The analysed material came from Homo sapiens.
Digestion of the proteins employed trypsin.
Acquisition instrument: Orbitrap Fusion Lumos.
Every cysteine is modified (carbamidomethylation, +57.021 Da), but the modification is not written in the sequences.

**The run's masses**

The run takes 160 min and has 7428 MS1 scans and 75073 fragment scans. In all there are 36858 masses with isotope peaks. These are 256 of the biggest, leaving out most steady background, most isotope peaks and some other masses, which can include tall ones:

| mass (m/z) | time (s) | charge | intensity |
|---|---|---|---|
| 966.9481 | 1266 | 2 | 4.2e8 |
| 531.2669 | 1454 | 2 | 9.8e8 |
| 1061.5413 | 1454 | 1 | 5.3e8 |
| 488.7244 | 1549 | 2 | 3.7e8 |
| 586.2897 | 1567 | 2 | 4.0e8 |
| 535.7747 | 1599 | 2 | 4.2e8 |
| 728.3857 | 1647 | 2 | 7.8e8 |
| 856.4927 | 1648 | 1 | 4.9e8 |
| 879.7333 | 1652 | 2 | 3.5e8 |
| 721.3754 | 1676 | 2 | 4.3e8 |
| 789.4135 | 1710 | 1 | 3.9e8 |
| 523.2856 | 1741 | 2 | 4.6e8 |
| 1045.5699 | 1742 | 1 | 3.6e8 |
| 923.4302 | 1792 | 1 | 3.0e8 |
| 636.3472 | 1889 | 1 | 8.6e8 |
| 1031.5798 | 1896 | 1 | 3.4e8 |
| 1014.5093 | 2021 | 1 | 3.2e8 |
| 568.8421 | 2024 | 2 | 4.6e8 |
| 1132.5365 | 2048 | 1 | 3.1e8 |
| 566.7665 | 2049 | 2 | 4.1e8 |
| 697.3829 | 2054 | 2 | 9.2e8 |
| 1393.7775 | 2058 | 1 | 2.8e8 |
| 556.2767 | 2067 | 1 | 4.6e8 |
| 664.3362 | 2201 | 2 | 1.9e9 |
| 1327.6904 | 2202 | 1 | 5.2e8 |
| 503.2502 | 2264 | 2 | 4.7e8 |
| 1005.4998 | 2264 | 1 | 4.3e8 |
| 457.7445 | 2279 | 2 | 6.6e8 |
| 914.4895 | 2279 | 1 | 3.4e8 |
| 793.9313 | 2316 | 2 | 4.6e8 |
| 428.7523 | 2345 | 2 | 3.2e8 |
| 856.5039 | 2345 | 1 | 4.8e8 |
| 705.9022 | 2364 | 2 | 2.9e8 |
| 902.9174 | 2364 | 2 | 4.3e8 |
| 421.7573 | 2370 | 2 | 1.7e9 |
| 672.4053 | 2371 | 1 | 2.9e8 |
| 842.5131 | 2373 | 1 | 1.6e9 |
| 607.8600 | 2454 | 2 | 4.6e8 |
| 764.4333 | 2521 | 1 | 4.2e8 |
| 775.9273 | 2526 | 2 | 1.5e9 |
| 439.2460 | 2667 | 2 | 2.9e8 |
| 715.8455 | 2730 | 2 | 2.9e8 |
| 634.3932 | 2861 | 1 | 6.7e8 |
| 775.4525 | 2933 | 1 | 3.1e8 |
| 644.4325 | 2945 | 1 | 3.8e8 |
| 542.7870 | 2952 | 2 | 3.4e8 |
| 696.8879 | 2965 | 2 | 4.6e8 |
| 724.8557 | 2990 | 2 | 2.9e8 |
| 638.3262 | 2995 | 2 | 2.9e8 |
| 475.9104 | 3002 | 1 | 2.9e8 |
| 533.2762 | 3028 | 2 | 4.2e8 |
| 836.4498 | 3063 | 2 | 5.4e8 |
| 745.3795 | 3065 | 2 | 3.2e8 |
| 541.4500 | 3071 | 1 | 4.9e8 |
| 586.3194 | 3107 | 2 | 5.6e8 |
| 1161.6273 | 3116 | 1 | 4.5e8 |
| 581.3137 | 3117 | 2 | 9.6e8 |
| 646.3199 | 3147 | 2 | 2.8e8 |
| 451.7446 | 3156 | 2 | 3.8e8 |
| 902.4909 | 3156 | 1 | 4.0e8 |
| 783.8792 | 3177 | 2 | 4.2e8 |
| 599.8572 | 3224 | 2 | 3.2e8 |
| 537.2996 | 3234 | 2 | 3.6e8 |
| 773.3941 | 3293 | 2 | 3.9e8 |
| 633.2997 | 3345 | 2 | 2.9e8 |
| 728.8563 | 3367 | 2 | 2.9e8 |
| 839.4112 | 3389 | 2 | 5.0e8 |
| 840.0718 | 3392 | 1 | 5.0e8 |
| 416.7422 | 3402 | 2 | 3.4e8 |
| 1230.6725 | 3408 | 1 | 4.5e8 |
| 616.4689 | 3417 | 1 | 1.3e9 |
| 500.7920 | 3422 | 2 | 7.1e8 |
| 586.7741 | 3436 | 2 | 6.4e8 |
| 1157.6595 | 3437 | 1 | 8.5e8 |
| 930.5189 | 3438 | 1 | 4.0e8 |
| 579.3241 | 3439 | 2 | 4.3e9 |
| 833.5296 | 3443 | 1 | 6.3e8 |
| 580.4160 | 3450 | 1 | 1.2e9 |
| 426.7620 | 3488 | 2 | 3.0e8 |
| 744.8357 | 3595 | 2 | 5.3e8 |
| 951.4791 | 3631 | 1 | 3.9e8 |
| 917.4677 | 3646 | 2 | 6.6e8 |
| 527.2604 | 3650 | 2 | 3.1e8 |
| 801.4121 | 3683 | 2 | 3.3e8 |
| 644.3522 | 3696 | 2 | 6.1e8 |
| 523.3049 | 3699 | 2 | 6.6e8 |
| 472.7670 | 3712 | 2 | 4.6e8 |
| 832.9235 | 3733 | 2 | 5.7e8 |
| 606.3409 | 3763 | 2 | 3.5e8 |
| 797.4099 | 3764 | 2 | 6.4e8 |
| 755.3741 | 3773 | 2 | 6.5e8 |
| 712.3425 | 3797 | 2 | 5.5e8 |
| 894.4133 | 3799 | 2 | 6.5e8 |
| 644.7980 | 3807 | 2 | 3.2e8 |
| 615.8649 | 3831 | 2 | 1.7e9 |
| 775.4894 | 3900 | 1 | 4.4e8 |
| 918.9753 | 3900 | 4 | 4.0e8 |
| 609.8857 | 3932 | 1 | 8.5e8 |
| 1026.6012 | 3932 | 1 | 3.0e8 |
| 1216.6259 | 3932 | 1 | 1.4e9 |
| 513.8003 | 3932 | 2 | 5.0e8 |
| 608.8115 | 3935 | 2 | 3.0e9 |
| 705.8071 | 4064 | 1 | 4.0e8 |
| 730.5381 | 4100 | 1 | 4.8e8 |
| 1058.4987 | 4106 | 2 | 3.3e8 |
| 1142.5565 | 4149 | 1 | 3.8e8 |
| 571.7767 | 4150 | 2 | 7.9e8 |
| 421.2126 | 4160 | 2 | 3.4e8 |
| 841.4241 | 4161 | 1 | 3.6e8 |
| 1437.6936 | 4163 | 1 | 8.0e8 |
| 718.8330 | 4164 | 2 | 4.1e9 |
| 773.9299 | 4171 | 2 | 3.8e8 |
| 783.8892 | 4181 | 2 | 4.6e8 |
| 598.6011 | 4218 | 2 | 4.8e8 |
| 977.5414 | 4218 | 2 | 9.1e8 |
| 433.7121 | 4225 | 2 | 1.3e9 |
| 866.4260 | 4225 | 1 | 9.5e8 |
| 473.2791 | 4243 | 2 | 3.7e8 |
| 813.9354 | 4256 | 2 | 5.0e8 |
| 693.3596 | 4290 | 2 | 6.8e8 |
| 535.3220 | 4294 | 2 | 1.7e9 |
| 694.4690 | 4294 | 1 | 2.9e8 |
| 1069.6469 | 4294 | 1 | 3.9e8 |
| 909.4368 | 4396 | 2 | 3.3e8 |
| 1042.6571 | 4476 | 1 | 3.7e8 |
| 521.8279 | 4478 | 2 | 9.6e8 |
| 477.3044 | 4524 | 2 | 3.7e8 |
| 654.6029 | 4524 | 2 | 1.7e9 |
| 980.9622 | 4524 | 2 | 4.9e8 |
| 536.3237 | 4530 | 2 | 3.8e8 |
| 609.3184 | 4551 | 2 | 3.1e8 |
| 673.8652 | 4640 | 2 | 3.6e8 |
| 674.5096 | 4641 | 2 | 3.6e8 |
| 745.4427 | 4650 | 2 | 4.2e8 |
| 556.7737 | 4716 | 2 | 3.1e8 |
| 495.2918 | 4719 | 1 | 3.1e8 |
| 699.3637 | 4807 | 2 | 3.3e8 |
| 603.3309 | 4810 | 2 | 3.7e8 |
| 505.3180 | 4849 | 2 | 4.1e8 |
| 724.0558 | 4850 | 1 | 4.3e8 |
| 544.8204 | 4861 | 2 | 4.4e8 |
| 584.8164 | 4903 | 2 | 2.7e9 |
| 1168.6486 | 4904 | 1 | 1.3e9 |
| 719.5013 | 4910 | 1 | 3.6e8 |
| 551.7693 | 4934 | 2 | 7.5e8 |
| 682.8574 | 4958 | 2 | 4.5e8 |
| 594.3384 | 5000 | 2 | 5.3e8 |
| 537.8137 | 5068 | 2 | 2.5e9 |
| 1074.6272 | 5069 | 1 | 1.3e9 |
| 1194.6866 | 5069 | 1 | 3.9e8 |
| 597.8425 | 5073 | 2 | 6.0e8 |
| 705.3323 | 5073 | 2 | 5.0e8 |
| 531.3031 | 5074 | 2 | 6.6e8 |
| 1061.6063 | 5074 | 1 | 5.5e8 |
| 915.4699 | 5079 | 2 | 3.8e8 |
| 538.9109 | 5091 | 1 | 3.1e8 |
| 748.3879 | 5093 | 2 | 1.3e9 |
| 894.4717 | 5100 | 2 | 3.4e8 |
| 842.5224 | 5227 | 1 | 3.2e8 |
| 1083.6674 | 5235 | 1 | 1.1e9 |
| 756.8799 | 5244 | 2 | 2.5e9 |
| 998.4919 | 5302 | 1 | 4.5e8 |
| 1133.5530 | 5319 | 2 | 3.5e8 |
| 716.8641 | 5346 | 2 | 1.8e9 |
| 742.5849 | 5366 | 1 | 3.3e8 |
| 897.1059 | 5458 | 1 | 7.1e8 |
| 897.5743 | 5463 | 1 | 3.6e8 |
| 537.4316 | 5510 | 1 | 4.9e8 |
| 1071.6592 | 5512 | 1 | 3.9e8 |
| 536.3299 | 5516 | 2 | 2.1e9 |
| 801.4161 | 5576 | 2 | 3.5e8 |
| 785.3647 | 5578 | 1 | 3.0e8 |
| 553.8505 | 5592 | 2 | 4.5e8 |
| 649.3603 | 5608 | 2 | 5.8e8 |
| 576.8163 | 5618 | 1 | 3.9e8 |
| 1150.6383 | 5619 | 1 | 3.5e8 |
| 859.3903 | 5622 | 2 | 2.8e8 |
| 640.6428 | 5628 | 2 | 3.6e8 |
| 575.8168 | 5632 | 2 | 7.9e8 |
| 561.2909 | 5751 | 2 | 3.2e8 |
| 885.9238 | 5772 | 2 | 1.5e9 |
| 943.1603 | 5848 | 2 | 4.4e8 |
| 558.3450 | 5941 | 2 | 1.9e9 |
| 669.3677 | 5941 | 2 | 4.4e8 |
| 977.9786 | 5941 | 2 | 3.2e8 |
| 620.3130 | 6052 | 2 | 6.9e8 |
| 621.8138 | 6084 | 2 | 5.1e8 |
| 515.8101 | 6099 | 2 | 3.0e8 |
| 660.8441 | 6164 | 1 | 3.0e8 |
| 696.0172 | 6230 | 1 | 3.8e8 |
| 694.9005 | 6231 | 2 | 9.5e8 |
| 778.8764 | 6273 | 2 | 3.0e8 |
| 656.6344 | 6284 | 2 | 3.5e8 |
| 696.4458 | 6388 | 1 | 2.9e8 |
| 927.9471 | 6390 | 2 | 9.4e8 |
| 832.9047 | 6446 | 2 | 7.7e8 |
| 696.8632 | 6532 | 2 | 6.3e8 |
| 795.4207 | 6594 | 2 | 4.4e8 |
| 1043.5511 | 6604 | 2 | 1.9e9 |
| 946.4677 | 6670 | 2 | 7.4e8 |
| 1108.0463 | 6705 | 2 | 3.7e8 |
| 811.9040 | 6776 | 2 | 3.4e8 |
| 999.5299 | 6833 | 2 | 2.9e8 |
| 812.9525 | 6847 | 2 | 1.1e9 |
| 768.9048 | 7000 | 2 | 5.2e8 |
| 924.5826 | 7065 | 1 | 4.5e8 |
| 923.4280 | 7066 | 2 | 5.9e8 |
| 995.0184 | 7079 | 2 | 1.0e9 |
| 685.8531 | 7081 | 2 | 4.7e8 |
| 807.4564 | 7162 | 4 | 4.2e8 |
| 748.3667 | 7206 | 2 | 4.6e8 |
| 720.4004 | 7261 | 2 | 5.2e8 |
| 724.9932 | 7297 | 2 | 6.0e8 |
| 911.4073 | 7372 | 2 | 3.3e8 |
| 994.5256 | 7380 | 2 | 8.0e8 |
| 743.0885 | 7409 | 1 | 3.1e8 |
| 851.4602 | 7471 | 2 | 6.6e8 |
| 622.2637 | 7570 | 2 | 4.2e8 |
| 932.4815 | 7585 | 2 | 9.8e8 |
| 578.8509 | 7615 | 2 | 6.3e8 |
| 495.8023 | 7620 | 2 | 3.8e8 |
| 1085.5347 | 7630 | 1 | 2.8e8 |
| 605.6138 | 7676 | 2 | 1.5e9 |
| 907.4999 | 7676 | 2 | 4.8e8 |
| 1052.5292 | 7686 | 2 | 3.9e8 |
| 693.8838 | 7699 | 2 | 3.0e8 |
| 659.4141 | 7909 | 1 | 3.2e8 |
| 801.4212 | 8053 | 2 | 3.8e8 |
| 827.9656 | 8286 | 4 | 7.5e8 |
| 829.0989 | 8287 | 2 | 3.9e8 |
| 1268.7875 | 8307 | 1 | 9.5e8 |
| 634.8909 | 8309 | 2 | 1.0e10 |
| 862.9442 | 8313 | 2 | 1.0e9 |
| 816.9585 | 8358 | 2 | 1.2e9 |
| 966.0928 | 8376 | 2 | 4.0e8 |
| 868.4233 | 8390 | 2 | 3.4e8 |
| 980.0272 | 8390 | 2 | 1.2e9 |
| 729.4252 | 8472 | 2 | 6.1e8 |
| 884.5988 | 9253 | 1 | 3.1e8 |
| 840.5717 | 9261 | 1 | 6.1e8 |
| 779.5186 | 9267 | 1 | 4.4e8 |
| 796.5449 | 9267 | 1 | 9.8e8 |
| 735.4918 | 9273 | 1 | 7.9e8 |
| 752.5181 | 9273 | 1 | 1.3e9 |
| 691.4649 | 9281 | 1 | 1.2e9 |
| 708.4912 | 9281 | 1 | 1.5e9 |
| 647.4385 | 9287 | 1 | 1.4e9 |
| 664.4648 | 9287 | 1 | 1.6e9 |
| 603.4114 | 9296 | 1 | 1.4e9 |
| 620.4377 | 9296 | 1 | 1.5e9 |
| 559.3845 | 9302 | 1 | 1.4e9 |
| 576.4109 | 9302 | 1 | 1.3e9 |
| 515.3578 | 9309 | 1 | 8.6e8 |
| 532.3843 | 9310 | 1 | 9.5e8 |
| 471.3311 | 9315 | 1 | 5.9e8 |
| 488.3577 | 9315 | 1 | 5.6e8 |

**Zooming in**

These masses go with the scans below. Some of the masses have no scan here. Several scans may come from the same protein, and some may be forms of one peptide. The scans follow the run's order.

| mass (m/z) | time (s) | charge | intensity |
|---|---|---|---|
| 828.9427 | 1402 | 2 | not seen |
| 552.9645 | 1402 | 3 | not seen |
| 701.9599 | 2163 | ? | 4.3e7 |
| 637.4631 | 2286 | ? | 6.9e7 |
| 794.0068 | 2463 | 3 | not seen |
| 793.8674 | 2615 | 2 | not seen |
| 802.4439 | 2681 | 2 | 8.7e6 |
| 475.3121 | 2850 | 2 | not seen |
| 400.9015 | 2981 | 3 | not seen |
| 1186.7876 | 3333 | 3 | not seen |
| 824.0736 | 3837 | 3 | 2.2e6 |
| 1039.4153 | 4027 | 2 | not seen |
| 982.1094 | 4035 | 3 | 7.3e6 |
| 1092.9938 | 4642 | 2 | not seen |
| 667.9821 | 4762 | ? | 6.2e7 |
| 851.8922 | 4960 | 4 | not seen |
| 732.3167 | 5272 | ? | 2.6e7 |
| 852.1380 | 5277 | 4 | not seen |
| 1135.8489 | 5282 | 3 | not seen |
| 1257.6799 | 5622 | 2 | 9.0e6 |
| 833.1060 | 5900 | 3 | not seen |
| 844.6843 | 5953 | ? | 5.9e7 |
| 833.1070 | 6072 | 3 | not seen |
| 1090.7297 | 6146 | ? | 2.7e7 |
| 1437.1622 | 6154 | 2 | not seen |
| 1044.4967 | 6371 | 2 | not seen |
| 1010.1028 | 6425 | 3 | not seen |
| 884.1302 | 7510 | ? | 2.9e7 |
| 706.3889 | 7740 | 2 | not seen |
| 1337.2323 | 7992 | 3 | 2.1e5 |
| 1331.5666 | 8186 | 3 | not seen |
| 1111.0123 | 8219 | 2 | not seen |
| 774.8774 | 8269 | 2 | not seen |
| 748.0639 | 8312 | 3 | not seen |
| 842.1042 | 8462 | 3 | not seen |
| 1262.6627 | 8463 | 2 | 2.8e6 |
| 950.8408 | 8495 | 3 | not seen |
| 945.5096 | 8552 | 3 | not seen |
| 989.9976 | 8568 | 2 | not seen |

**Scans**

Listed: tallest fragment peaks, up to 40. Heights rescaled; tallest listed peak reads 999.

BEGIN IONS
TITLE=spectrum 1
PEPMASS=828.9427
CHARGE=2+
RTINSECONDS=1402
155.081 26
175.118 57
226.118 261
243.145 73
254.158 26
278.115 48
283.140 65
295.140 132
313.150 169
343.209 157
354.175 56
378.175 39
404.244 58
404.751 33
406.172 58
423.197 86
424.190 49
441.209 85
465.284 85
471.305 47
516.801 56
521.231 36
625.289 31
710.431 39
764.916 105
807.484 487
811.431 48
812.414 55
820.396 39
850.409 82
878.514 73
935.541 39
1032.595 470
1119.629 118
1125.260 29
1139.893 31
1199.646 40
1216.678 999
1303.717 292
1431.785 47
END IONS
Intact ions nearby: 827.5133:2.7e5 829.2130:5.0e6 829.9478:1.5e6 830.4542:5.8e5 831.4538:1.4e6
Possible identities:
- AGPQSPSPGAPPAAKPAR (prob. 99%)
Source protein: Tetraspanin-10 (TSPAN10, Q9H1Z9)
Peak labels: 175.12 [y1]; 343.21 [y3]; 471.31 [y4]; 710.43 [y7]; 807.48 [y8]; 878.51 [y9]; 935.54 [y10]; 1032.60 [y11]; 516.80 [y11^2]; 1119.63 [y12]; 1216.68 [y13]; 1303.72 [y14]; 1431.79 [y15]; 764.92 [y16^2]; 226.12 [b3]; 354.18 [b4]; 441.21 [b5]; 625.29 [b7]; 850.41 [b10]; 1199.65 [y13-17]; 423.20 [b5-18]; 521.23 [b6-17]; 155.08 [int. GP]; 283.14 [int. GPQ]; 295.14 [int. PQS-18]; 313.15 [int. PQS]; 465.28 [int. PPAAK]

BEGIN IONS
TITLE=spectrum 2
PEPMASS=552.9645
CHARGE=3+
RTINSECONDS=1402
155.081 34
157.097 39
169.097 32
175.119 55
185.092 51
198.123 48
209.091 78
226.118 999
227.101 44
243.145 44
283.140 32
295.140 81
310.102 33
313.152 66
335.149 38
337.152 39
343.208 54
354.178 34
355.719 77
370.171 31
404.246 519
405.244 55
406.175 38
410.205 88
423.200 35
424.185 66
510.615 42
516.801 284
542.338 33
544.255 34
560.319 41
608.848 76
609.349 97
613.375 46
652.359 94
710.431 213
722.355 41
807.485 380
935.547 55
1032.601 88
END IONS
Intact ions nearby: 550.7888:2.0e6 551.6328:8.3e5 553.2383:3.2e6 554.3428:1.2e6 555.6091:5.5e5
Same neutral mass as scan 1, at another charge and at about the same time. Recurring here: scan 1's b4, y1, y3, y7, y8, y10, y11 and y11^2.
Possible identities:
- AGPQSPSPGAPPAAKPAR (prob. 99%)
Source protein: Tetraspanin-10 (TSPAN10, Q9H1Z9)
Peak labels: 175.12 [y1]; 343.21 [y3]; 542.34 [y5]; 613.38 [y6]; 710.43 [y7]; 355.72 [y7^2]; 807.49 [y8]; 404.25 [y8^2]; 935.55 [y10]; 1032.60 [y11]; 516.80 [y11^2]; 560.32 [y12^2]; 608.85 [y13^2]; 652.36 [y14^2]; 226.12 [b3]; 354.18 [b4]; 722.36 [b8]; 337.15 [b4-17]; 423.20 [b5-18]; 424.19 [b5-17]; 198.12 [a3]; 155.08 [int. GP]; 157.10 [int. SP-28]; 169.10 [int. AP]; 185.09 [int. SP]; 283.14 [int. GPQ]; 295.14 [int. PQS-18]; 313.15 [int. PQS]; 370.17 [int. GPQS]; 410.21 [int. PQSP]; 609.35 [y13^2 isotope]

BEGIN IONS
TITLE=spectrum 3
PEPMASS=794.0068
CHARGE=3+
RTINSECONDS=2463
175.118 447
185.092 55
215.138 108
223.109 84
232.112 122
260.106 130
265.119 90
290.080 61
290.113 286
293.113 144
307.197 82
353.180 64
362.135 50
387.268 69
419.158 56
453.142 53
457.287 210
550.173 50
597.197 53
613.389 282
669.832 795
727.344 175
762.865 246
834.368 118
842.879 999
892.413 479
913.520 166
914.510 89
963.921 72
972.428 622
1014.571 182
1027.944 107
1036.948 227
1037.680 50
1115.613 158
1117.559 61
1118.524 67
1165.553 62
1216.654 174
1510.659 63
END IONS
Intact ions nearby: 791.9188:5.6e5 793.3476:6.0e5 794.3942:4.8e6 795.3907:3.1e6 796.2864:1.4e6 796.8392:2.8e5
Possible identities:
- GSYECVCADGFTSMSDRPGKR (prob. 99%)
Source protein: Low-density lipoprotein receptor-related protein 2 (LRP2, P98164)
Peak labels: 175.12 [y1]; 457.29 [y4]; 613.39 [y5]; 307.20 [y5^2]; 669.83 [y12^2]; 727.34 [y13^2]; 762.87 [y14^2]; 842.88 [y15^2]; 892.41 [y16^2]; 972.43 [y17^2]; 1036.95 [y18^2]; 597.20 [b5]; 834.37 [y15-17^2]; 963.92 [y17-17^2]; 1027.94 [y18-18^2]; 290.11 [b3-18]; 419.16 [b4-18]; 232.11 [int. CV-28]; 260.11 [int. CV]; 265.12 [int. YE-28]; 290.08 [int. EC]; 293.11 [int. YE]; 453.14 [int. YEC]

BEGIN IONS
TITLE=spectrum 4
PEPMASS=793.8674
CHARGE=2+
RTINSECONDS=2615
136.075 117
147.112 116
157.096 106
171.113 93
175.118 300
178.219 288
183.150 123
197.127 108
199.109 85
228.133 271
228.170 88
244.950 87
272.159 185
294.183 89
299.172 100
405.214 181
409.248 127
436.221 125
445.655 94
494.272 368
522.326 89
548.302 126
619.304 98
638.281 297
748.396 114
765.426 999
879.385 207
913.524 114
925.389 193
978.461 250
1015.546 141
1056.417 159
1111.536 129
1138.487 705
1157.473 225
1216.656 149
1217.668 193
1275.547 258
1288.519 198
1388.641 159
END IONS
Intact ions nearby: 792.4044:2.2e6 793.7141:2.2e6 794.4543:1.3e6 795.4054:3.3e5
Possible identities:
- TPLHCVMEVDTER (prob. 99%)
Source protein: ATP-binding cassette sub-family F member 2 (ABCF2, Q9UG63)
Peak labels: 175.12 [y1]; 405.21 [y3]; 619.30 [y5]; 879.39 [y7]; 978.46 [y8]; 1138.49 [y9]; 1275.55 [y10]; 638.28 [y10^2]; 1388.64 [y11]; 199.11 [b2]; 294.18 [b3-18]; 171.11 [a2]
Likely co-fragmented peptide: GVAAMTMDEDYQQK (2+), giving 147.11 [y1]; 228.13 [b3]; 299.17 [b4]; 925.39 [y7]; 1288.52 [y10]

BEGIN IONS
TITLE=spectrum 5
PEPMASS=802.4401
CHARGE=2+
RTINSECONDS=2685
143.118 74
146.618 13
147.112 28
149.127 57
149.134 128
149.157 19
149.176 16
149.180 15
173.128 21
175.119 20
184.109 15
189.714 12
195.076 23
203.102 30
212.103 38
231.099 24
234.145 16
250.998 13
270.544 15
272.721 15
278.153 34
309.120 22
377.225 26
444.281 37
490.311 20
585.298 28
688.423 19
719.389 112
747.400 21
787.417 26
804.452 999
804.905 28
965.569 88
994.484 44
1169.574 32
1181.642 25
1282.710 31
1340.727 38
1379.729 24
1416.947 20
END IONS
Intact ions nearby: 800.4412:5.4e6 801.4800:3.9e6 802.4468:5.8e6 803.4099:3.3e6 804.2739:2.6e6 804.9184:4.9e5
Possible identities: unidentified

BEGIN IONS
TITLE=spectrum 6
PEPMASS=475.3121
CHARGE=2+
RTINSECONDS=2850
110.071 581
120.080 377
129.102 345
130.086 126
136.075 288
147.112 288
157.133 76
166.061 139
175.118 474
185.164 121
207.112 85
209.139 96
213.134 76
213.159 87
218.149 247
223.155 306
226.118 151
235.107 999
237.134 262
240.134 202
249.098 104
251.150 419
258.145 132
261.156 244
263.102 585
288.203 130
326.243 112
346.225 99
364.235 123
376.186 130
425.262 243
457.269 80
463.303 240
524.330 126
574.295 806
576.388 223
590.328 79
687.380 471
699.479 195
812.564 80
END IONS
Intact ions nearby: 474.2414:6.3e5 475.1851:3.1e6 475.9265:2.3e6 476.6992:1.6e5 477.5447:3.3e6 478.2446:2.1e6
Possible identities:
- HLIVLINK (prob. 99%)
Source protein: Eukaryotic peptide chain release factor GTP-binding subunit ERF3B (GSPT2, Q8IYD1) (or a close relative)
Peak labels: 147.11 [y1]; 261.16 [y2]; 699.48 [y6]; 812.56 [y7]; 251.15 [b2]; 364.24 [b3]; 463.30 [b4]; 576.39 [b5]; 129.10 [y1-18]; 130.09 [y1-17]; 346.23 [b3-18]; 223.16 [a2]; 326.24 [int. LIV]; 110.07 [H immonium]

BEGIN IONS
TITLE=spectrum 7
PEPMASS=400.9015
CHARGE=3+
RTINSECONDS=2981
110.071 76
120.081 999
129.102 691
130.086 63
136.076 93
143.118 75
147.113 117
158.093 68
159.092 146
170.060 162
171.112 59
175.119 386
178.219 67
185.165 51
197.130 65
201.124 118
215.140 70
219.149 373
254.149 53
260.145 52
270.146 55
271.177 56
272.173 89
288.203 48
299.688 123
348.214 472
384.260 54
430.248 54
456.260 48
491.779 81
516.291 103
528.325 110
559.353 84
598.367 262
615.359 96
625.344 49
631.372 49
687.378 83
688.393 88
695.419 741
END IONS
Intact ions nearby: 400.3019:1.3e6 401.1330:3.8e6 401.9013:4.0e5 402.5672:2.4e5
Possible identities:
- FVMKPPQVVR (prob. 90%)
Source protein: Eukaryotic translation initiation factor 2 subunit 2 (EIF2S2, P20042)
Peak labels: 175.12 [y1]; 598.37 [y5]; 299.69 [y5^2]; 695.42 [y6]; 348.21 [y6^2]; 158.09 [y1-17]; 219.15 [a2]; 260.15 [int. MK]; 120.08 [F immonium]

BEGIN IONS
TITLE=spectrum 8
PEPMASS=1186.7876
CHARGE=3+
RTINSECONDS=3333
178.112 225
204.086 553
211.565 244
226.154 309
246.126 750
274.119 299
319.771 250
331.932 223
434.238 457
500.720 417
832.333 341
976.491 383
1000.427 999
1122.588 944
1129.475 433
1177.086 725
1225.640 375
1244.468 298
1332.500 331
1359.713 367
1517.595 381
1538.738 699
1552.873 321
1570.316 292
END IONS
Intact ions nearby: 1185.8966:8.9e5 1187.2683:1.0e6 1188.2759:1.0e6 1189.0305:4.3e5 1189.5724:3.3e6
Possible identities:
- CIPQHWYCDQETDCFDASDEPASCGHSER with an M+1 precursor (prob. 60%)
Source protein: Low-density lipoprotein receptor-related protein 2 (LRP2, P98164), if the peptide is right
Peak labels: 832.33 [y7]; 1000.43 [y9]; 500.72 [y9^2]; 1129.48 [y10]; 274.12 [b2]; 1517.60 [b11]; 246.13 [a2]

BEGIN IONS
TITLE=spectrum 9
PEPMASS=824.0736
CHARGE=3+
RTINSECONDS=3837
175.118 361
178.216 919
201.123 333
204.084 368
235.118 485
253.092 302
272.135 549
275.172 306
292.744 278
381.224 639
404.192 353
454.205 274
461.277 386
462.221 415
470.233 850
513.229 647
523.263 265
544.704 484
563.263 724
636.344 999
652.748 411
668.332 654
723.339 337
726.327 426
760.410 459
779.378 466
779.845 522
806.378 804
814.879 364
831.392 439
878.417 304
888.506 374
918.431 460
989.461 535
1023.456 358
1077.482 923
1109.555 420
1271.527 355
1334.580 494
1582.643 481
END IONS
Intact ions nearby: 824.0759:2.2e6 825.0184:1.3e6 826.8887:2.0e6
Possible identities:
- RDPTPTYSATEDTFKDTANLVK (prob. 90%)
Source protein: Low-density lipoprotein receptor-related protein 2 (LRP2, P98164)
Peak labels: 760.41 [y7]; 888.51 [y8]; 272.14 [b2]; 470.23 [b4]; 668.33 [b6]; 831.39 [b7]; 918.43 [b8]; 989.46 [b9]; 1334.58 [b12]

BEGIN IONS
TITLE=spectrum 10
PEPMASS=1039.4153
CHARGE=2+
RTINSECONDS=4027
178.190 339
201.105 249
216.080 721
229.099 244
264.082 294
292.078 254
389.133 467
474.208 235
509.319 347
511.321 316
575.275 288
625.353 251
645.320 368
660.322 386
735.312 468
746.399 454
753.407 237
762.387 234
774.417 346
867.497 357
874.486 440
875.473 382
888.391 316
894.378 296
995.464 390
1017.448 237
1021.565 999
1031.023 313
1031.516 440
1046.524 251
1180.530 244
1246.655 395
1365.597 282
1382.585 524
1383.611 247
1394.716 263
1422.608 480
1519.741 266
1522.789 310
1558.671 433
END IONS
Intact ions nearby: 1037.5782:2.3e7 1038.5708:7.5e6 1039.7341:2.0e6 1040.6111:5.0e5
Possible identities:
- CMPMCSSTQFLCANNEK (prob. 90%)
Source protein: Low-density lipoprotein receptor-related protein 2 (LRP2, P98164)
Peak labels: 575.28 [y5]; 735.31 [y6]; 995.46 [y8]; 1558.67 [y13]; 292.08 [b2]; 389.13 [b3]; 264.08 [a2]

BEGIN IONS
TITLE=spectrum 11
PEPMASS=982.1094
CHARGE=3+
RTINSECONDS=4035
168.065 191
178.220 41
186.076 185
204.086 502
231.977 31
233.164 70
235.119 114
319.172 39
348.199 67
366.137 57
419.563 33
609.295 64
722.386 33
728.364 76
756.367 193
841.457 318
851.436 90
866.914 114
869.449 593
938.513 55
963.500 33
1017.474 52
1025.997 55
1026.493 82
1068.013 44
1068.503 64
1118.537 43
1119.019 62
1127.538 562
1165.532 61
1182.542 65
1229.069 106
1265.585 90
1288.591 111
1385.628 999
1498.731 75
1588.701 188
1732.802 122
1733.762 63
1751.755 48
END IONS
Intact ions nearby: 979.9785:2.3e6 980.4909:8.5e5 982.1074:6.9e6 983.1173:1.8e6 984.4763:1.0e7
Possible identities: no reliable match

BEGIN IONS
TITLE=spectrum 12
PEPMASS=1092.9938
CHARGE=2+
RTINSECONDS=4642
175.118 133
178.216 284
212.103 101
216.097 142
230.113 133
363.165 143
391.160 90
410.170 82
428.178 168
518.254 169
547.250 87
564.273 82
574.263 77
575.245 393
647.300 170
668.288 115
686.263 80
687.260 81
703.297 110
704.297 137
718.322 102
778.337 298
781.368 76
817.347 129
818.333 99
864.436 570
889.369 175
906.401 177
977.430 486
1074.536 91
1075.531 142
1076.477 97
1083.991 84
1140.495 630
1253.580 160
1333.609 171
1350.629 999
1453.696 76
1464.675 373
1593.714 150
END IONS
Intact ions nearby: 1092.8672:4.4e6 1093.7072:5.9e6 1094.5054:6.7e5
Possible identities:
- QTTNFENPIYAQMENEQK (prob. 99%)
Source protein: Low-density lipoprotein receptor-related protein 2 (LRP2, P98164)
Peak labels: 518.25 [y4]; 647.30 [y5]; 778.34 [y6]; 906.40 [y7]; 977.43 [y8]; 1140.50 [y9]; 1253.58 [y10]; 1350.63 [y11]; 1464.68 [y12]; 1593.71 [y13]; 230.11 [b2]; 889.37 [y7-17]; 1333.61 [y11-17]; 212.10 [b2-18]; 428.18 [b4-17]; 574.26 [b5-18]; 575.25 [b5-17]; 703.30 [b6-18]; 817.35 [b7-18]; 818.33 [b7-17]; 1083.99 [p-18^2]; 216.10 [int. TN]; 363.17 [int. TNF]; 391.16 [int. NFE]

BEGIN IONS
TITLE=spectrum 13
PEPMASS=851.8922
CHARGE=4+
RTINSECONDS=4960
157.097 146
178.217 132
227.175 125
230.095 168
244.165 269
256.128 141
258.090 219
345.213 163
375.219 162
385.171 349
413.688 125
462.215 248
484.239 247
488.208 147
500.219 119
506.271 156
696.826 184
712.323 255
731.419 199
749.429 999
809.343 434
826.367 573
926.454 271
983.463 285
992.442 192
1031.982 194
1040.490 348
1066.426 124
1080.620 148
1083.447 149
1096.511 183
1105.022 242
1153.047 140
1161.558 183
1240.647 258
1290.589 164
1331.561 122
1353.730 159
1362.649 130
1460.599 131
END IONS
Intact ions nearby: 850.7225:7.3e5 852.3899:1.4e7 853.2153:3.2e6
Possible identities:
- SPAEVNNNPCLENNGGCSHLCFALPGLHTPK (prob. 95%)
Source protein: Low-density lipoprotein receptor-related protein 2 (LRP2, P98164)
Peak labels: 244.17 [y2]; 345.21 [y3]; 749.43 [y7]; 375.22 [y7^2]; 1080.62 [y10]; 1240.65 [y11]; 1353.73 [y12]; 926.45 [y17^2]; 1040.49 [y19^2]; 1105.02 [y20^2]; 1161.56 [y21^2]; 256.13 [b3]; 385.17 [b4]; 484.24 [b5]; 712.32 [b7]; 826.37 [b8]; 1083.45 [b10]; 731.42 [y7-18]; 1031.98 [y19-17^2]; 1096.51 [y20-17^2]; 1153.05 [y21-17^2]; 809.34 [b8-17]; 1066.43 [b10-17]; 157.10 [a2]; 230.10 [int. PC-28]; 258.09 [int. PC]; 500.22 [int. PCLE]; 506.27 [int. PGLHT]

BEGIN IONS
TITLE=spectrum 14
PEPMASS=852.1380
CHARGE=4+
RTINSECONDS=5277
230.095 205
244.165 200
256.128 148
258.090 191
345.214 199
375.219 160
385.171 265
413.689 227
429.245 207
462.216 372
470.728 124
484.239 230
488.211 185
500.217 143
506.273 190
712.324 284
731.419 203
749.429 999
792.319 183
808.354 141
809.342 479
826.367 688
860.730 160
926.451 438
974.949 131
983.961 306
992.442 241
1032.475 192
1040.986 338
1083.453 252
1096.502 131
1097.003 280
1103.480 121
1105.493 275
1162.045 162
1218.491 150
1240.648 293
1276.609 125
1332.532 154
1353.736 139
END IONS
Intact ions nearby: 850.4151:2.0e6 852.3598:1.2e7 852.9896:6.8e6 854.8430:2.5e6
Relative to scan 13, the neutral mass is about 0.98 Da heavier. Recurring here: scan 13's b10, y2, y3, y7, y7^2, y11, y12 and y17^2. Moved by the same mass, divided by the ion's charge: scan 13's y19^2 to 1040.99, y21^2 to 1162.05.
Possible identities:
- SPAEVNNNPCLENN(deam)GGCSHLCFALPGLHTPK (prob. 90%)
Source protein: Low-density lipoprotein receptor-related protein 2 (LRP2, P98164)
Peak labels: 244.17 [y2]; 345.21 [y3]; 749.43 [y7]; 375.22 [y7^2]; 1240.65 [y11]; 1353.74 [y12]; 926.45 [y17^2]; 983.96 [y18^2]; 1040.99 [y19^2]; 1162.05 [y21^2]; 860.73 [y23^3]; 256.13 [b3]; 385.17 [b4]; 484.24 [b5]; 712.32 [b7]; 826.37 [b8]; 1083.45 [b10]; 731.42 [y7-18]; 1032.48 [y19-17^2]; 1096.50 [y20-18^2]; 1097.00 [y20-17^2]; 808.35 [b8-18]; 809.34 [b8-17]; 230.10 [int. PC-28]; 258.09 [int. PC]; 429.25 [int. FALP]; 500.22 [int. PCLE]; 506.27 [int. PGLHT]

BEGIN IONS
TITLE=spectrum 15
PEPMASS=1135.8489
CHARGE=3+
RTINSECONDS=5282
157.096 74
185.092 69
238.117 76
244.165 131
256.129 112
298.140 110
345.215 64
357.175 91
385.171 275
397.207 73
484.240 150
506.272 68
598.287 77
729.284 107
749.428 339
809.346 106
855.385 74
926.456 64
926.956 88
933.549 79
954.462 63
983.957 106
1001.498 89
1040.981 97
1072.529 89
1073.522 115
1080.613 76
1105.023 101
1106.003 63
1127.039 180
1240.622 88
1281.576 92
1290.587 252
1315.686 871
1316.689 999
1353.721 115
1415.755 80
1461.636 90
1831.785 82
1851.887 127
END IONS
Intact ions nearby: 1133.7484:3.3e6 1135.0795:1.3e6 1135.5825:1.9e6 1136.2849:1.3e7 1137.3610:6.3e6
The same neutral mass as scan 14, at another charge and at about the same time. The peaks in common include scan 14's b5, y2, y3, y7, y12, y17^2, y18^2 and y19^2.
Possible identities:
- SPAEVNNNPCLENN(deam)GGCSHLCFALPGLHTPK (prob. 95%)
Source protein: Low-density lipoprotein receptor-related protein 2 (LRP2, P98164)
Peak labels: 244.17 [y2]; 345.22 [y3]; 749.43 [y7]; 933.55 [y9]; 1080.61 [y10]; 1353.72 [y12]; 1851.89 [y17]; 926.46 [y17^2]; 983.96 [y18^2]; 1040.98 [y19^2]; 1290.59 [y23^2]; 1461.64 [y26^2]; 185.09 [b2]; 256.13 [b3]; 385.17 [b4]; 484.24 [b5]; 598.29 [b6]; 1281.58 [y23-18^2]; 238.12 [b3-18]; 809.35 [b8-17]; 157.10 [a2]; 357.18 [a4]; 298.14 [int. PAE]; 397.21 [int. PAEV]; 506.27 [int. PGLHT]; 729.28 [int. PCLENN(deam)]; 926.96 [y17^2 isotope]

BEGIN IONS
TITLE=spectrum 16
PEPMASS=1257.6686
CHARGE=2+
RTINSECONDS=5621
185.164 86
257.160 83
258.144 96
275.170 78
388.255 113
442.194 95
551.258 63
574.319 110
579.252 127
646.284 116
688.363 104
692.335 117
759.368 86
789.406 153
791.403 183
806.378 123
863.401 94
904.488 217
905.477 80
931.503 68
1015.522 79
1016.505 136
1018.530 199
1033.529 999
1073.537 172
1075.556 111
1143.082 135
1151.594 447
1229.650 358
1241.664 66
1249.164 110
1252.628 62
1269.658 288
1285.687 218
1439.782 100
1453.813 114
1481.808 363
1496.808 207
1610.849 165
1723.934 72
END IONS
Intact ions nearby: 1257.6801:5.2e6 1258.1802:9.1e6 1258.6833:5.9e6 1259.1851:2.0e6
Possible identities:
- VIPSQEHLNGPLPVPFTNGEIQK (prob. 99%)
Source protein: Na(+)/H(+) exchange regulatory cofactor NHE-RF1 (NHERF1, O14745)
Peak labels: 275.17 [y2]; 388.26 [y3]; 574.32 [y5]; 688.36 [y6]; 789.41 [y7]; 1033.53 [y9]; 1229.65 [y11]; 1439.78 [y13]; 1496.81 [y14]; 1610.85 [y15]; 1723.93 [y16]; 1151.59 [y21^2]; 791.40 [b7]; 904.49 [b8]; 1018.53 [b9]; 1075.56 [b10]; 1285.69 [b12]; 1481.81 [b14]; 257.16 [y2-18]; 258.14 [y2-17]; 1015.52 [y9-18]; 1016.51 [y9-17]; 1143.08 [y21-17^2]; 905.48 [b17-17^2]; 185.16 [a2]; 1453.81 [a14]; 1249.16 [p-17^2]; 442.19 [int. PSQE]; 579.25 [int. PSQEH]; 646.28 [int. PFTNGE]; 692.34 [int. PSQEHL]

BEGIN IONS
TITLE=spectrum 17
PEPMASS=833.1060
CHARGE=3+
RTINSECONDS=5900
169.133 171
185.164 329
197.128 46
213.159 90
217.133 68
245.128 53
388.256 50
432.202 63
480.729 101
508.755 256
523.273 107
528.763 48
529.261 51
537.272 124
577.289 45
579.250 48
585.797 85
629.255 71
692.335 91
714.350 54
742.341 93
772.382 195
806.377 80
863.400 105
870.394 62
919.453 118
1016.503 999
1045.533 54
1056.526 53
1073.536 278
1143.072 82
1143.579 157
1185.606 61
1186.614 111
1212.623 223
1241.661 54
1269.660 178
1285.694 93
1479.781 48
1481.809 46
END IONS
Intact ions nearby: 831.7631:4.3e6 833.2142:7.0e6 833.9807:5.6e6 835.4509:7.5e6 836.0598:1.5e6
Possible identities:
- VIPSQEHLNGPLPVPFTN(-nh3)GEIQK (prob. 35%)
Source protein: Na(+)/H(+) exchange regulatory cofactor NHE-RF1 (NHERF1, O14745), if the peptide is right
Peak labels: 388.26 [y3]; 772.38 [y7]; 919.45 [y8]; 1016.50 [y9]; 508.76 [y9^2]; 1212.62 [y11]; 1479.78 [y14]; 1143.07 [y21^2]; 213.16 [b2]; 1285.69 [b12]; 1481.81 [b14]; 185.16 [a2]; 169.13 [int. PV-28]; 197.13 [int. PV]; 217.13 [int. PF-28]; 245.13 [int. PF]; 579.25 [int. PSQEH]; 629.26 [int. PFTN(-nh3)GE]; 692.34 [int. PSQEHL]; 1143.58 [y21^2 isotope]

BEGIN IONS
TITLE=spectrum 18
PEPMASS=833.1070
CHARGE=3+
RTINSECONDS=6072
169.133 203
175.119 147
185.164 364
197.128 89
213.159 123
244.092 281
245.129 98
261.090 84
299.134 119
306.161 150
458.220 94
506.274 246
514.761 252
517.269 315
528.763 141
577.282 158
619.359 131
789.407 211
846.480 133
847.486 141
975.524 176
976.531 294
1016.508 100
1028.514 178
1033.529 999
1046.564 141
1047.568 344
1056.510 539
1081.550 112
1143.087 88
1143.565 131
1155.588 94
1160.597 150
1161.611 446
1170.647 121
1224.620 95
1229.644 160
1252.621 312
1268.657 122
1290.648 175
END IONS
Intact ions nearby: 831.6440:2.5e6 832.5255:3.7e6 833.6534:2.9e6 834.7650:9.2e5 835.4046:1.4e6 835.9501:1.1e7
Possible identities:
- VIPSQEHLN(-nh3)GPLPVPFTNGEIQK (prob. 25%)
- VIPSQ(-nh3)EHLNGPLPVPFTNGEIQK (prob. 15%)
Source protein: Na(+)/H(+) exchange regulatory cofactor NHE-RF1 (NHERF1, O14745), if the peptide is right
Peak labels (first sequence): 789.41 [y7]; 1033.53 [y9]; 517.27 [y9^2]; 1229.64 [y11]; 1143.09 [y21^2]; 213.16 [b2]; 1155.59 [b11]; 1268.66 [b12]; 1016.51 [y9-17]; 185.16 [a2]

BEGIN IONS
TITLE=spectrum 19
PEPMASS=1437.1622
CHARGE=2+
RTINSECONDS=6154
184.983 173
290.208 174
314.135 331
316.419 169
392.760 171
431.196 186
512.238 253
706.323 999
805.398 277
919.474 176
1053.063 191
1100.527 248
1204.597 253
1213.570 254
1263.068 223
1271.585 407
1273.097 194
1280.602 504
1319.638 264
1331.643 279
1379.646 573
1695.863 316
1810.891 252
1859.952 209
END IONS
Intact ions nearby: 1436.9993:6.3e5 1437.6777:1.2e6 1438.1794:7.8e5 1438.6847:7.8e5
Possible identities:
- DPTPTYSATEDTFKDTANLVKEDSEV (prob. 90%)
Source protein: Low-density lipoprotein receptor-related protein 2 (LRP2, P98164)
Peak labels: 706.32 [y6]; 805.40 [y7]; 1204.60 [y11]; 1319.64 [y12]; 1695.86 [y15]; 1810.89 [y16]; 1280.60 [y23^2]; 1379.65 [y25^2]; 314.14 [b3]; 512.24 [b5]; 1271.59 [y23-18^2]

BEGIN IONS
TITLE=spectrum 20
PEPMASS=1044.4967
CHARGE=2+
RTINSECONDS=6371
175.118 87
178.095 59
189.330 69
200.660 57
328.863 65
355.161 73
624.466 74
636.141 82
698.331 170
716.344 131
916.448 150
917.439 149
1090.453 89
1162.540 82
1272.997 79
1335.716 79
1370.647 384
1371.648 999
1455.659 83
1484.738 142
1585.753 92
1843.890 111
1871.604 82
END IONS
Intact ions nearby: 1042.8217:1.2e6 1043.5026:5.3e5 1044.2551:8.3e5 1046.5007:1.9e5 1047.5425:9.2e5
Possible identities:
- TAGTICLETFKDFPQM(ox)GR (prob. 60%)
Source protein: Eukaryotic peptide chain release factor GTP-binding subunit ERF3B (GSPT2, Q8IYD1) (or a close relative), if the peptide is right
Peak labels: 175.12 [y1]; 1371.65 [y11]; 1484.74 [b13]

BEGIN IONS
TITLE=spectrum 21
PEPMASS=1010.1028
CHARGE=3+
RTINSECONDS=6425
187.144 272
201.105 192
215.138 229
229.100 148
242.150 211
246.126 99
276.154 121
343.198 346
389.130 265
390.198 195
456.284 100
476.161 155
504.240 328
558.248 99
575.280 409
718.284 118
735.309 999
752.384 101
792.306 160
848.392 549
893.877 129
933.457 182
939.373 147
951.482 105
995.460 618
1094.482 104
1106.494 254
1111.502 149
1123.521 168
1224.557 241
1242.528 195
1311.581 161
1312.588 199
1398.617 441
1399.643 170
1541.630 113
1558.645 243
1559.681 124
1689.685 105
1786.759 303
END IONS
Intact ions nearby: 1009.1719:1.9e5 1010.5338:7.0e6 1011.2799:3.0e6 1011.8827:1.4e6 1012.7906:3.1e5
Against scan 10, the neutral mass is about 950.47 Da heavier. The peaks in common include that scan's y5, y6, y8 and y13. Moved by the same mass: scan 10's b2 to 1242.53 (b11 here).
Possible identities:
- TLQLSGSTYCMPMCSSTQFLCANNEK (prob. 99%)
Source protein: Low-density lipoprotein receptor-related protein 2 (LRP2, P98164)
Peak labels: 276.15 [y2]; 390.20 [y3]; 504.24 [y4]; 575.28 [y5]; 735.31 [y6]; 848.39 [y7]; 995.46 [y8]; 1123.52 [y9]; 1224.56 [y10]; 1311.58 [y11]; 1398.62 [y12]; 1558.65 [y13]; 1689.69 [y14]; 1786.76 [y15]; 893.88 [y15^2]; 215.14 [b2]; 343.20 [b3]; 456.28 [b4]; 951.48 [b9]; 1111.50 [b10]; 1242.53 [b11]; 558.25 [y5-17]; 718.28 [y6-17]; 1106.49 [y9-17]; 1541.63 [y13-17]; 933.46 [b9-18]; 1094.48 [b10-17]; 187.14 [a2]; 201.11 [int. MP-28]; 229.10 [int. MP]; 242.15 [int. LQ]; 389.13 [int. CMP]; 476.16 [int. PMCS]; 1312.59 [y11 isotope]

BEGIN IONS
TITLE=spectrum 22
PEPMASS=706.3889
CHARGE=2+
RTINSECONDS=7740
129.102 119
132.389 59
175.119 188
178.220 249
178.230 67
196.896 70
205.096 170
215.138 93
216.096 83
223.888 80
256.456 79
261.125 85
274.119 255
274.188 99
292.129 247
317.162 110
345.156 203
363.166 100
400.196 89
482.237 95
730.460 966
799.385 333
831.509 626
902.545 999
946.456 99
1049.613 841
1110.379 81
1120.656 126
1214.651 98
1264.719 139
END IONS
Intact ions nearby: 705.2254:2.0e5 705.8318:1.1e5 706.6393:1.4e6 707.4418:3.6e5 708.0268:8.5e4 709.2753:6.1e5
Possible identities:
- FGSAFATPFLVVR (prob. 99%)
Source protein: Cytochrome c oxidase subunit 7C, mitochondrial (COX7C, P15954)
Peak labels: 175.12 [y1]; 274.19 [y2]; 730.46 [y6]; 831.51 [y7]; 902.55 [y8]; 1049.61 [y9]; 1120.66 [y10]; 205.10 [b2]; 292.13 [b3]; 363.17 [b4]; 274.12 [b3-18]; 345.16 [b4-18]

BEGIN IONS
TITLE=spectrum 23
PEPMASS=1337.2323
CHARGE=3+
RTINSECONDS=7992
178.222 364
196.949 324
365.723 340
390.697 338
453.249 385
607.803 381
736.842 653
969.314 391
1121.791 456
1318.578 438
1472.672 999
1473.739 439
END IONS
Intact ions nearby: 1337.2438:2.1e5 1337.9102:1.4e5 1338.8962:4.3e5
Possible identities:
- NAAESSNGCSNNM(ox)NACQQICLPVPGGLFSCACATGFK with an M+1 precursor (prob. 50%)
Source protein: Low-density lipoprotein receptor-related protein 2 (LRP2, P98164), if the peptide is right
Peak labels: 1318.58 [y12]; 1472.67 [y14]; 736.84 [y14^2]

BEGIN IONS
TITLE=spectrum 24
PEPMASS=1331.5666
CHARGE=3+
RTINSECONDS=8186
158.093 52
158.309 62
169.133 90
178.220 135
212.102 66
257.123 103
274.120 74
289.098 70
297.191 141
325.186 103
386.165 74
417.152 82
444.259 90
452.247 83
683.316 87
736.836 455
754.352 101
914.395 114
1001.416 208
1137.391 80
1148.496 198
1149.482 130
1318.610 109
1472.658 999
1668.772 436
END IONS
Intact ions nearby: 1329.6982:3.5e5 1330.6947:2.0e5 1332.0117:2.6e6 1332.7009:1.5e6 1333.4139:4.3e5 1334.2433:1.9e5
Possible identities:
- NAAESSNGCSNNMNACQQICLPVPGGLFSCACATGFK (prob. 90%)
Source protein: Low-density lipoprotein receptor-related protein 2 (LRP2, P98164)
Peak labels: 452.25 [y4]; 683.32 [y6]; 754.35 [y7]; 914.40 [y8]; 1001.42 [y9]; 1148.50 [y10]; 1472.66 [y14]; 736.84 [y14^2]; 1668.77 [y16]; 257.12 [b3]; 386.17 [b4]; 158.09 [a2]; 212.10 [int. PGG]; 274.12 [int. IC]; 289.10 [int. CQ]; 325.19 [int. PGGL]; 417.15 [int. CQQ]

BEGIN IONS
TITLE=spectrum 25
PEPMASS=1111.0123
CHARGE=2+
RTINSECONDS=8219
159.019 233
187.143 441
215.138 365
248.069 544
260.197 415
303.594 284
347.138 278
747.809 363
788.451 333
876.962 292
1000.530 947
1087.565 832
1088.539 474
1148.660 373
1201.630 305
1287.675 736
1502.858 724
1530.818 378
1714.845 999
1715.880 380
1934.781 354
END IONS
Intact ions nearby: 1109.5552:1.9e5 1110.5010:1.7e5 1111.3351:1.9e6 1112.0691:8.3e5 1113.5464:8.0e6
Possible identities:
- SCVCPSGWSLSPDLLNCLR (prob. 90%)
Source protein: Low-density lipoprotein receptor-related protein 2 (LRP2, P98164)
Peak labels: 788.45 [y6]; 1000.53 [y8]; 1087.57 [y9]; 1287.68 [y11]; 1714.85 [y15]; 248.07 [b2]; 347.14 [b3]

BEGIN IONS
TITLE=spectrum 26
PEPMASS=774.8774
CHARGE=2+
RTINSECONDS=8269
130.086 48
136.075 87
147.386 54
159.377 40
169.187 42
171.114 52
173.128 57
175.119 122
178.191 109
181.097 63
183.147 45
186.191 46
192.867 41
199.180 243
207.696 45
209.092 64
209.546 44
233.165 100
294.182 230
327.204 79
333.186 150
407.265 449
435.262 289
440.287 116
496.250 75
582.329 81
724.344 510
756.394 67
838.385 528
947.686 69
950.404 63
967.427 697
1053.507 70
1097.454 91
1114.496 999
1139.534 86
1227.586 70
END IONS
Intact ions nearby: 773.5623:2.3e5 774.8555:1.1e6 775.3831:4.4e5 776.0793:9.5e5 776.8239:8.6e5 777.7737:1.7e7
Possible identities:
- (pyro)-QPIIFENPMYSAR (prob. 99%)
Source protein: Low-density lipoprotein receptor-related protein 2 (LRP2, P98164)
Peak labels: 175.12 [y1]; 333.19 [y3]; 496.25 [y4]; 724.34 [y6]; 838.39 [y7]; 967.43 [y8]; 1114.50 [y9]; 1227.59 [y10]; 209.09 [b2]; 435.26 [b4]; 582.33 [b5]; 1053.51 [b9]; 950.40 [y8-17]; 181.10 [a2]; 294.18 [a3]; 407.27 [a4]; 136.08 [Y immonium]

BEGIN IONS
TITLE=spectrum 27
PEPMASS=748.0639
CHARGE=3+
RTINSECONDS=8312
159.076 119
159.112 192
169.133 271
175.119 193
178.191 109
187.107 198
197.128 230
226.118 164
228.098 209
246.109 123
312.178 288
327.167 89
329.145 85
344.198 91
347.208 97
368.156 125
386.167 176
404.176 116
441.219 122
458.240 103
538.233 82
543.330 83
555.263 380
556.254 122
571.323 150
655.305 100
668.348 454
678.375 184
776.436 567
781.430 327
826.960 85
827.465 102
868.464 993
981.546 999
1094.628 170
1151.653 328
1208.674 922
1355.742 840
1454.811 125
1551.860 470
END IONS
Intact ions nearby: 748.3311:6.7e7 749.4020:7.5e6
Possible identities:
- VSGTSASTPVFGGILSLINEHR (prob. 99%)
Source protein: Tripeptidyl-peptidase 1 (TPP1, O14773)
Peak labels: 175.12 [y1]; 312.18 [y2]; 441.22 [y3]; 555.26 [y4]; 668.35 [y5]; 781.43 [y6]; 868.46 [y7]; 981.55 [y8]; 1094.63 [y9]; 1151.65 [y10]; 1208.67 [y11]; 1355.74 [y12]; 678.38 [y12^2]; 1454.81 [y13]; 1551.86 [y14]; 776.44 [y14^2]; 826.96 [y15^2]; 187.11 [b2]; 538.23 [y4-17]; 226.12 [b3-18]; 327.17 [b4-18]; 159.11 [a2]; 159.08 [int. GT]; 169.13 [int. PV-28]; 197.13 [int. PV]; 228.10 [int. SGT-18]; 246.11 [int. SGT]; 344.20 [int. PVF]; 458.24 [int. PVFGG]; 571.32 [int. PVFGGI]; 827.47 [y15^2 isotope]

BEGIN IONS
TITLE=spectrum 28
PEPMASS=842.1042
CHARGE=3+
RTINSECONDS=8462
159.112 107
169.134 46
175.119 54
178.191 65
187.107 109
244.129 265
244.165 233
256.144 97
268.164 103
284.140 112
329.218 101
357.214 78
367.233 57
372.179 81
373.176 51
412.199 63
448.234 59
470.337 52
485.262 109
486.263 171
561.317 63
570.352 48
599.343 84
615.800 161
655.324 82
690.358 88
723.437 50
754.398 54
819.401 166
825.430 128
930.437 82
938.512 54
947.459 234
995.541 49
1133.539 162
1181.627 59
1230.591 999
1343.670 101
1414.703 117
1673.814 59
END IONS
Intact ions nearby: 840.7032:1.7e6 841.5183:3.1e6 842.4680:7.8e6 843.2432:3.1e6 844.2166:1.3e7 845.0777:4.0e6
Possible identities:
- SVGLPVAVQCVALPWQEELCLR (prob. 99%)
Source protein: Fatty-acid amide hydrolase 1 (FAAH, O00519)
Peak labels: 175.12 [y1]; 448.23 [y3]; 561.32 [y4]; 690.36 [y5]; 819.40 [y6]; 947.46 [y7]; 1133.54 [y8]; 1230.59 [y9]; 615.80 [y9^2]; 1343.67 [y10]; 1414.70 [y11]; 1673.81 [y13]; 187.11 [b2]; 244.13 [b3]; 357.21 [b4]; 723.44 [b8]; 1181.63 [b12]; 930.44 [y7-17]; 159.11 [a2]; 329.22 [a4]; 256.14 [int. PW-28]; 268.16 [int. GLP]; 284.14 [int. PW]; 367.23 [int. VGLP]; 412.20 [int. PWQ]; 655.32 [int. PVAVQC]

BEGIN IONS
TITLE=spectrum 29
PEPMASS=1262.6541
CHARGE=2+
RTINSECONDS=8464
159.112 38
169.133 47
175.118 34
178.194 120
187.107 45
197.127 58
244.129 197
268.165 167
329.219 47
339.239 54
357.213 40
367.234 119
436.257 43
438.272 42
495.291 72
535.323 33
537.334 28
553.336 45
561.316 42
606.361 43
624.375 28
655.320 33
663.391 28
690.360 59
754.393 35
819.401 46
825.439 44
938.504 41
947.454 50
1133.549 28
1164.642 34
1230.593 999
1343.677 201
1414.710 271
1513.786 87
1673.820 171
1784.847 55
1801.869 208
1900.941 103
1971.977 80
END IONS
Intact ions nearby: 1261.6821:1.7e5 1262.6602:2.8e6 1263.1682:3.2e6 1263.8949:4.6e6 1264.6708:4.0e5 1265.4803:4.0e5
The same neutral mass as scan 28, in a different charge state and at about the same time. The peaks in common include that scan's y5, y6, y7, y8, y9, y10, y11 and y13.
Possible identities:
- SVGLPVAVQCVALPWQEELCLR (prob. 99%)
Source protein: Fatty-acid amide hydrolase 1 (FAAH, O00519)
Peak labels: 175.12 [y1]; 561.32 [y4]; 690.36 [y5]; 819.40 [y6]; 947.45 [y7]; 1133.55 [y8]; 1230.59 [y9]; 1343.68 [y10]; 1414.71 [y11]; 1513.79 [y12]; 1673.82 [y13]; 1801.87 [y14]; 1900.94 [y15]; 1971.98 [y16]; 187.11 [b2]; 244.13 [b3]; 357.21 [b4]; 553.34 [b6]; 624.38 [b7]; 1784.85 [y14-17]; 436.26 [b5-18]; 535.32 [b6-18]; 606.36 [b7-18]; 159.11 [a2]; 329.22 [a4]; 169.13 [int. PV-28]; 197.13 [int. PV]; 268.17 [int. GLP]; 367.23 [int. VGLP]; 495.29 [int. PVAVQ]; 655.32 [int. PVAVQC]

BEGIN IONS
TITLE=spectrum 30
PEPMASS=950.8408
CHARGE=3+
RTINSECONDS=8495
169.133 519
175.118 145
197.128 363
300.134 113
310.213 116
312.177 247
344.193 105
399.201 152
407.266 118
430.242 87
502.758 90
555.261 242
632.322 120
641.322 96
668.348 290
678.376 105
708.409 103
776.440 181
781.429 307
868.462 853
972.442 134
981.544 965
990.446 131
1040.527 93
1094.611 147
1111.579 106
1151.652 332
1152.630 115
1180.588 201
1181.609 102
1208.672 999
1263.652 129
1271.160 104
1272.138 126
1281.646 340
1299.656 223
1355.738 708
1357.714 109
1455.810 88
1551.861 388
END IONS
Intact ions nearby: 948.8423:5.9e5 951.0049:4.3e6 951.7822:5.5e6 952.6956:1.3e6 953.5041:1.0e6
Against scan 27, the neutral mass is about 608.33 Da heavier. Shared peaks include scan 27's y7, y8, y10, y11, y12, y12^2, y14 and y14^2.
Possible identities:
- VPIPW(ox)VSGTSASTPVFGGILSLINEHR (prob. 70%)
Source protein: Tripeptidyl-peptidase 1 (TPP1, O14773), if the peptide is right
Peak labels: 175.12 [y1]; 312.18 [y2]; 555.26 [y4]; 668.35 [y5]; 781.43 [y6]; 868.46 [y7]; 981.54 [y8]; 1151.65 [y10]; 1208.67 [y11]; 1355.74 [y12]; 678.38 [y12^2]; 1551.86 [y14]; 776.44 [y14^2]; 1271.16 [y24^2]; 197.13 [b2]; 310.21 [b3]; 407.27 [b4]; 708.41 [b6]; 1040.53 [b10]; 1111.58 [b11]; 1299.66 [b13]; 1180.59 [b12-18]; 1281.65 [b13-18]; 169.13 [a2]; 300.13 [int. PW(ox)]; 344.19 [int. PVF]; 399.20 [int. PW(ox)V]

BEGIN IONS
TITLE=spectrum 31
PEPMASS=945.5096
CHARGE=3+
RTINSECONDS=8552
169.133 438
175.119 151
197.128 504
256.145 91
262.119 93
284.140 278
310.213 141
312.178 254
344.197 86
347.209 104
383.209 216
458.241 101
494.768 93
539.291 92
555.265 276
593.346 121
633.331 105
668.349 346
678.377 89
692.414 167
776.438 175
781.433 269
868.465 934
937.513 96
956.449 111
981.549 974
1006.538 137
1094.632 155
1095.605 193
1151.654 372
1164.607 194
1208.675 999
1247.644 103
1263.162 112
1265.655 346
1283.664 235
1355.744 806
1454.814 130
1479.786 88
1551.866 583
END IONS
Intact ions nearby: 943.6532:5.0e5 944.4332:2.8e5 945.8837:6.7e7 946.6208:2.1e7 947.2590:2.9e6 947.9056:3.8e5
Relative to scan 27, the neutral mass is about 592.34 Da heavier. Recurring here: scan 27's y9, y10, y11, y12, y12^2, y13, y14 and y14^2.
Possible identities:
- VPIPWVSGTSASTPVFGGILSLINEHR (prob. 95%)
Source protein: Tripeptidyl-peptidase 1 (TPP1, O14773)
Peak labels: 175.12 [y1]; 312.18 [y2]; 555.27 [y4]; 668.35 [y5]; 781.43 [y6]; 868.47 [y7]; 981.55 [y8]; 1094.63 [y9]; 1151.65 [y10]; 1208.68 [y11]; 1355.74 [y12]; 678.38 [y12^2]; 1454.81 [y13]; 1551.87 [y14]; 776.44 [y14^2]; 1263.16 [y24^2]; 197.13 [b2]; 310.21 [b3]; 593.35 [b5]; 692.41 [b6]; 937.51 [b9]; 1283.66 [b13]; 1479.79 [b15]; 1006.54 [b10-18]; 1164.61 [b12-18]; 1265.66 [b13-18]; 169.13 [a2]; 256.15 [int. PW-28]; 262.12 [int. FGG]; 284.14 [int. PW]; 344.20 [int. PVF]; 383.21 [int. PWV]; 458.24 [int. PVFGG]

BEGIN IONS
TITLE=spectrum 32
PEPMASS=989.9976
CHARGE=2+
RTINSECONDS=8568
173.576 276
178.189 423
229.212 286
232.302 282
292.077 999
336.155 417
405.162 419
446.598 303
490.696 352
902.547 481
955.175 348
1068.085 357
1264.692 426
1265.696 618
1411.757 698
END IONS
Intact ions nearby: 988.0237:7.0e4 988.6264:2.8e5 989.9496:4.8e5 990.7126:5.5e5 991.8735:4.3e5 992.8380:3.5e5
Possible identities:
- MCLYFGSAFATPFLVVR (prob. 90%)
Source protein: Cytochrome c oxidase subunit 7C, mitochondrial (COX7C, P15954)
Peak labels: 902.55 [y8]; 1264.69 [y12]; 1411.76 [y13]; 292.08 [b2]; 405.16 [b3]; 1265.70 [y12 isotope]

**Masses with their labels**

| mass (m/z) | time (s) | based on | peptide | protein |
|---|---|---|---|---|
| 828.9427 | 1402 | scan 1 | AGPQSPSPGAPPAAKPAR | TSPAN10 |
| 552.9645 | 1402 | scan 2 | AGPQSPSPGAPPAAKPAR | TSPAN10 |
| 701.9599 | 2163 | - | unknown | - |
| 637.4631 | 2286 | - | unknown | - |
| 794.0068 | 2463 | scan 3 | GSYECVCADGFTSMSDRPGKR | LRP2 |
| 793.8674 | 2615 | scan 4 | TPLHCVMEVDTER | ABCF2 |
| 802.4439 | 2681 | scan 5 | unknown | - |
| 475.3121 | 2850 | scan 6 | HLIVLINK | GSPT2 (or a close relative) |
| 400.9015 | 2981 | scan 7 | FVMKPPQVVR | EIF2S2 |
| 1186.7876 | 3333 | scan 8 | CIPQHWYCDQETDCFDASDEPASCGHSER with an M+1 precursor (uncertain) | LRP2, if the peptide is right |
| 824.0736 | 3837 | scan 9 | RDPTPTYSATEDTFKDTANLVK | LRP2 |
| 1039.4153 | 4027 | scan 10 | CMPMCSSTQFLCANNEK | LRP2 |
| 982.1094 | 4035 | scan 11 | unknown | - |
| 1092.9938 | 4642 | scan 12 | QTTNFENPIYAQMENEQK | LRP2 |
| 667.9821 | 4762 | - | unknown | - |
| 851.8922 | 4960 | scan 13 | SPAEVNNNPCLENNGGCSHLCFALPGLHTPK | LRP2 |
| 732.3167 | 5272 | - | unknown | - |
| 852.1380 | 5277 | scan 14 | SPAEVNNNPCLENN(deam)GGCSHLCFALPGLHTPK | LRP2 |
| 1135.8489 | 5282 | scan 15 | SPAEVNNNPCLENN(deam)GGCSHLCFALPGLHTPK | LRP2 |
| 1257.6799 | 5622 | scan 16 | VIPSQEHLNGPLPVPFTNGEIQK | NHERF1 |
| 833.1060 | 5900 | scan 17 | VIPSQEHLNGPLPVPFTN(-nh3)GEIQK (only a guess) | NHERF1, if the peptide is right |
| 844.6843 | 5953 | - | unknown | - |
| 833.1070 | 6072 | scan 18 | VIPSQEHLN(-nh3)GPLPVPFTNGEIQK (only a guess) | NHERF1, if the peptide is right |
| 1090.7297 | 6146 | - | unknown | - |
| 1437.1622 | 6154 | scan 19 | DPTPTYSATEDTFKDTANLVKEDSEV | LRP2 |
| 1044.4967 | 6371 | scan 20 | TAGTICLETFKDFPQM(ox)GR (uncertain) | GSPT2 (or a close relative), if the peptide is right |
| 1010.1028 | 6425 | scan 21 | TLQLSGSTYCMPMCSSTQFLCANNEK | LRP2 |
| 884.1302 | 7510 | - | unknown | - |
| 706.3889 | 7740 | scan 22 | FGSAFATPFLVVR | COX7C |
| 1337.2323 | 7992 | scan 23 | NAAESSNGCSNNM(ox)NACQQICLPVPGGLFSCACATGFK with an M+1 precursor (uncertain) | LRP2, if the peptide is right |
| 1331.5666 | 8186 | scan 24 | NAAESSNGCSNNMNACQQICLPVPGGLFSCACATGFK | LRP2 |
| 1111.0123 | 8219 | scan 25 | SCVCPSGWSLSPDLLNCLR | LRP2 |
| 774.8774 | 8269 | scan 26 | (pyro)-QPIIFENPMYSAR | LRP2 |
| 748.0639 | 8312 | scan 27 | VSGTSASTPVFGGILSLINEHR | TPP1 |
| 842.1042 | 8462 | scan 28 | SVGLPVAVQCVALPWQEELCLR | FAAH |
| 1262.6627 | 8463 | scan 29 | SVGLPVAVQCVALPWQEELCLR | FAAH |
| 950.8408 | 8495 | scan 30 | VPIPW(ox)VSGTSASTPVFGGILSLINEHR (uncertain) | TPP1, if the peptide is right |
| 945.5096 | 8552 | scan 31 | VPIPWVSGTSASTPVFGGILSLINEHR | TPP1 |
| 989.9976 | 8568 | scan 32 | MCLYFGSAFATPFLVVR | COX7C |

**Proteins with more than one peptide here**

- Scans 3, 9, 10, 12, 13, 14, 15, 19, 21, 24, 25 and 26: 10 peptides of Low-density lipoprotein receptor-related protein 2 (LRP2, P98164). These scans cover residues 1724-1742, 2014-2050, 2337-2367, 3499-3524, 4026-4046, 4517-4529, 4589-4606 and 4629-4655 of its 4655 residues. Scans 8 and 23 may belong here too.
- Scans 22 and 32: 2 peptides of Cytochrome c oxidase subunit 7C, mitochondrial (COX7C, P15954). These scans cover residues 41-57 of its 63 residues.
- Scans 27 and 31: 2 peptides of Tripeptidyl-peptidase 1 (TPP1, O14773). These scans cover residues 466-492 of its 563 residues. Scan 30 may belong here too.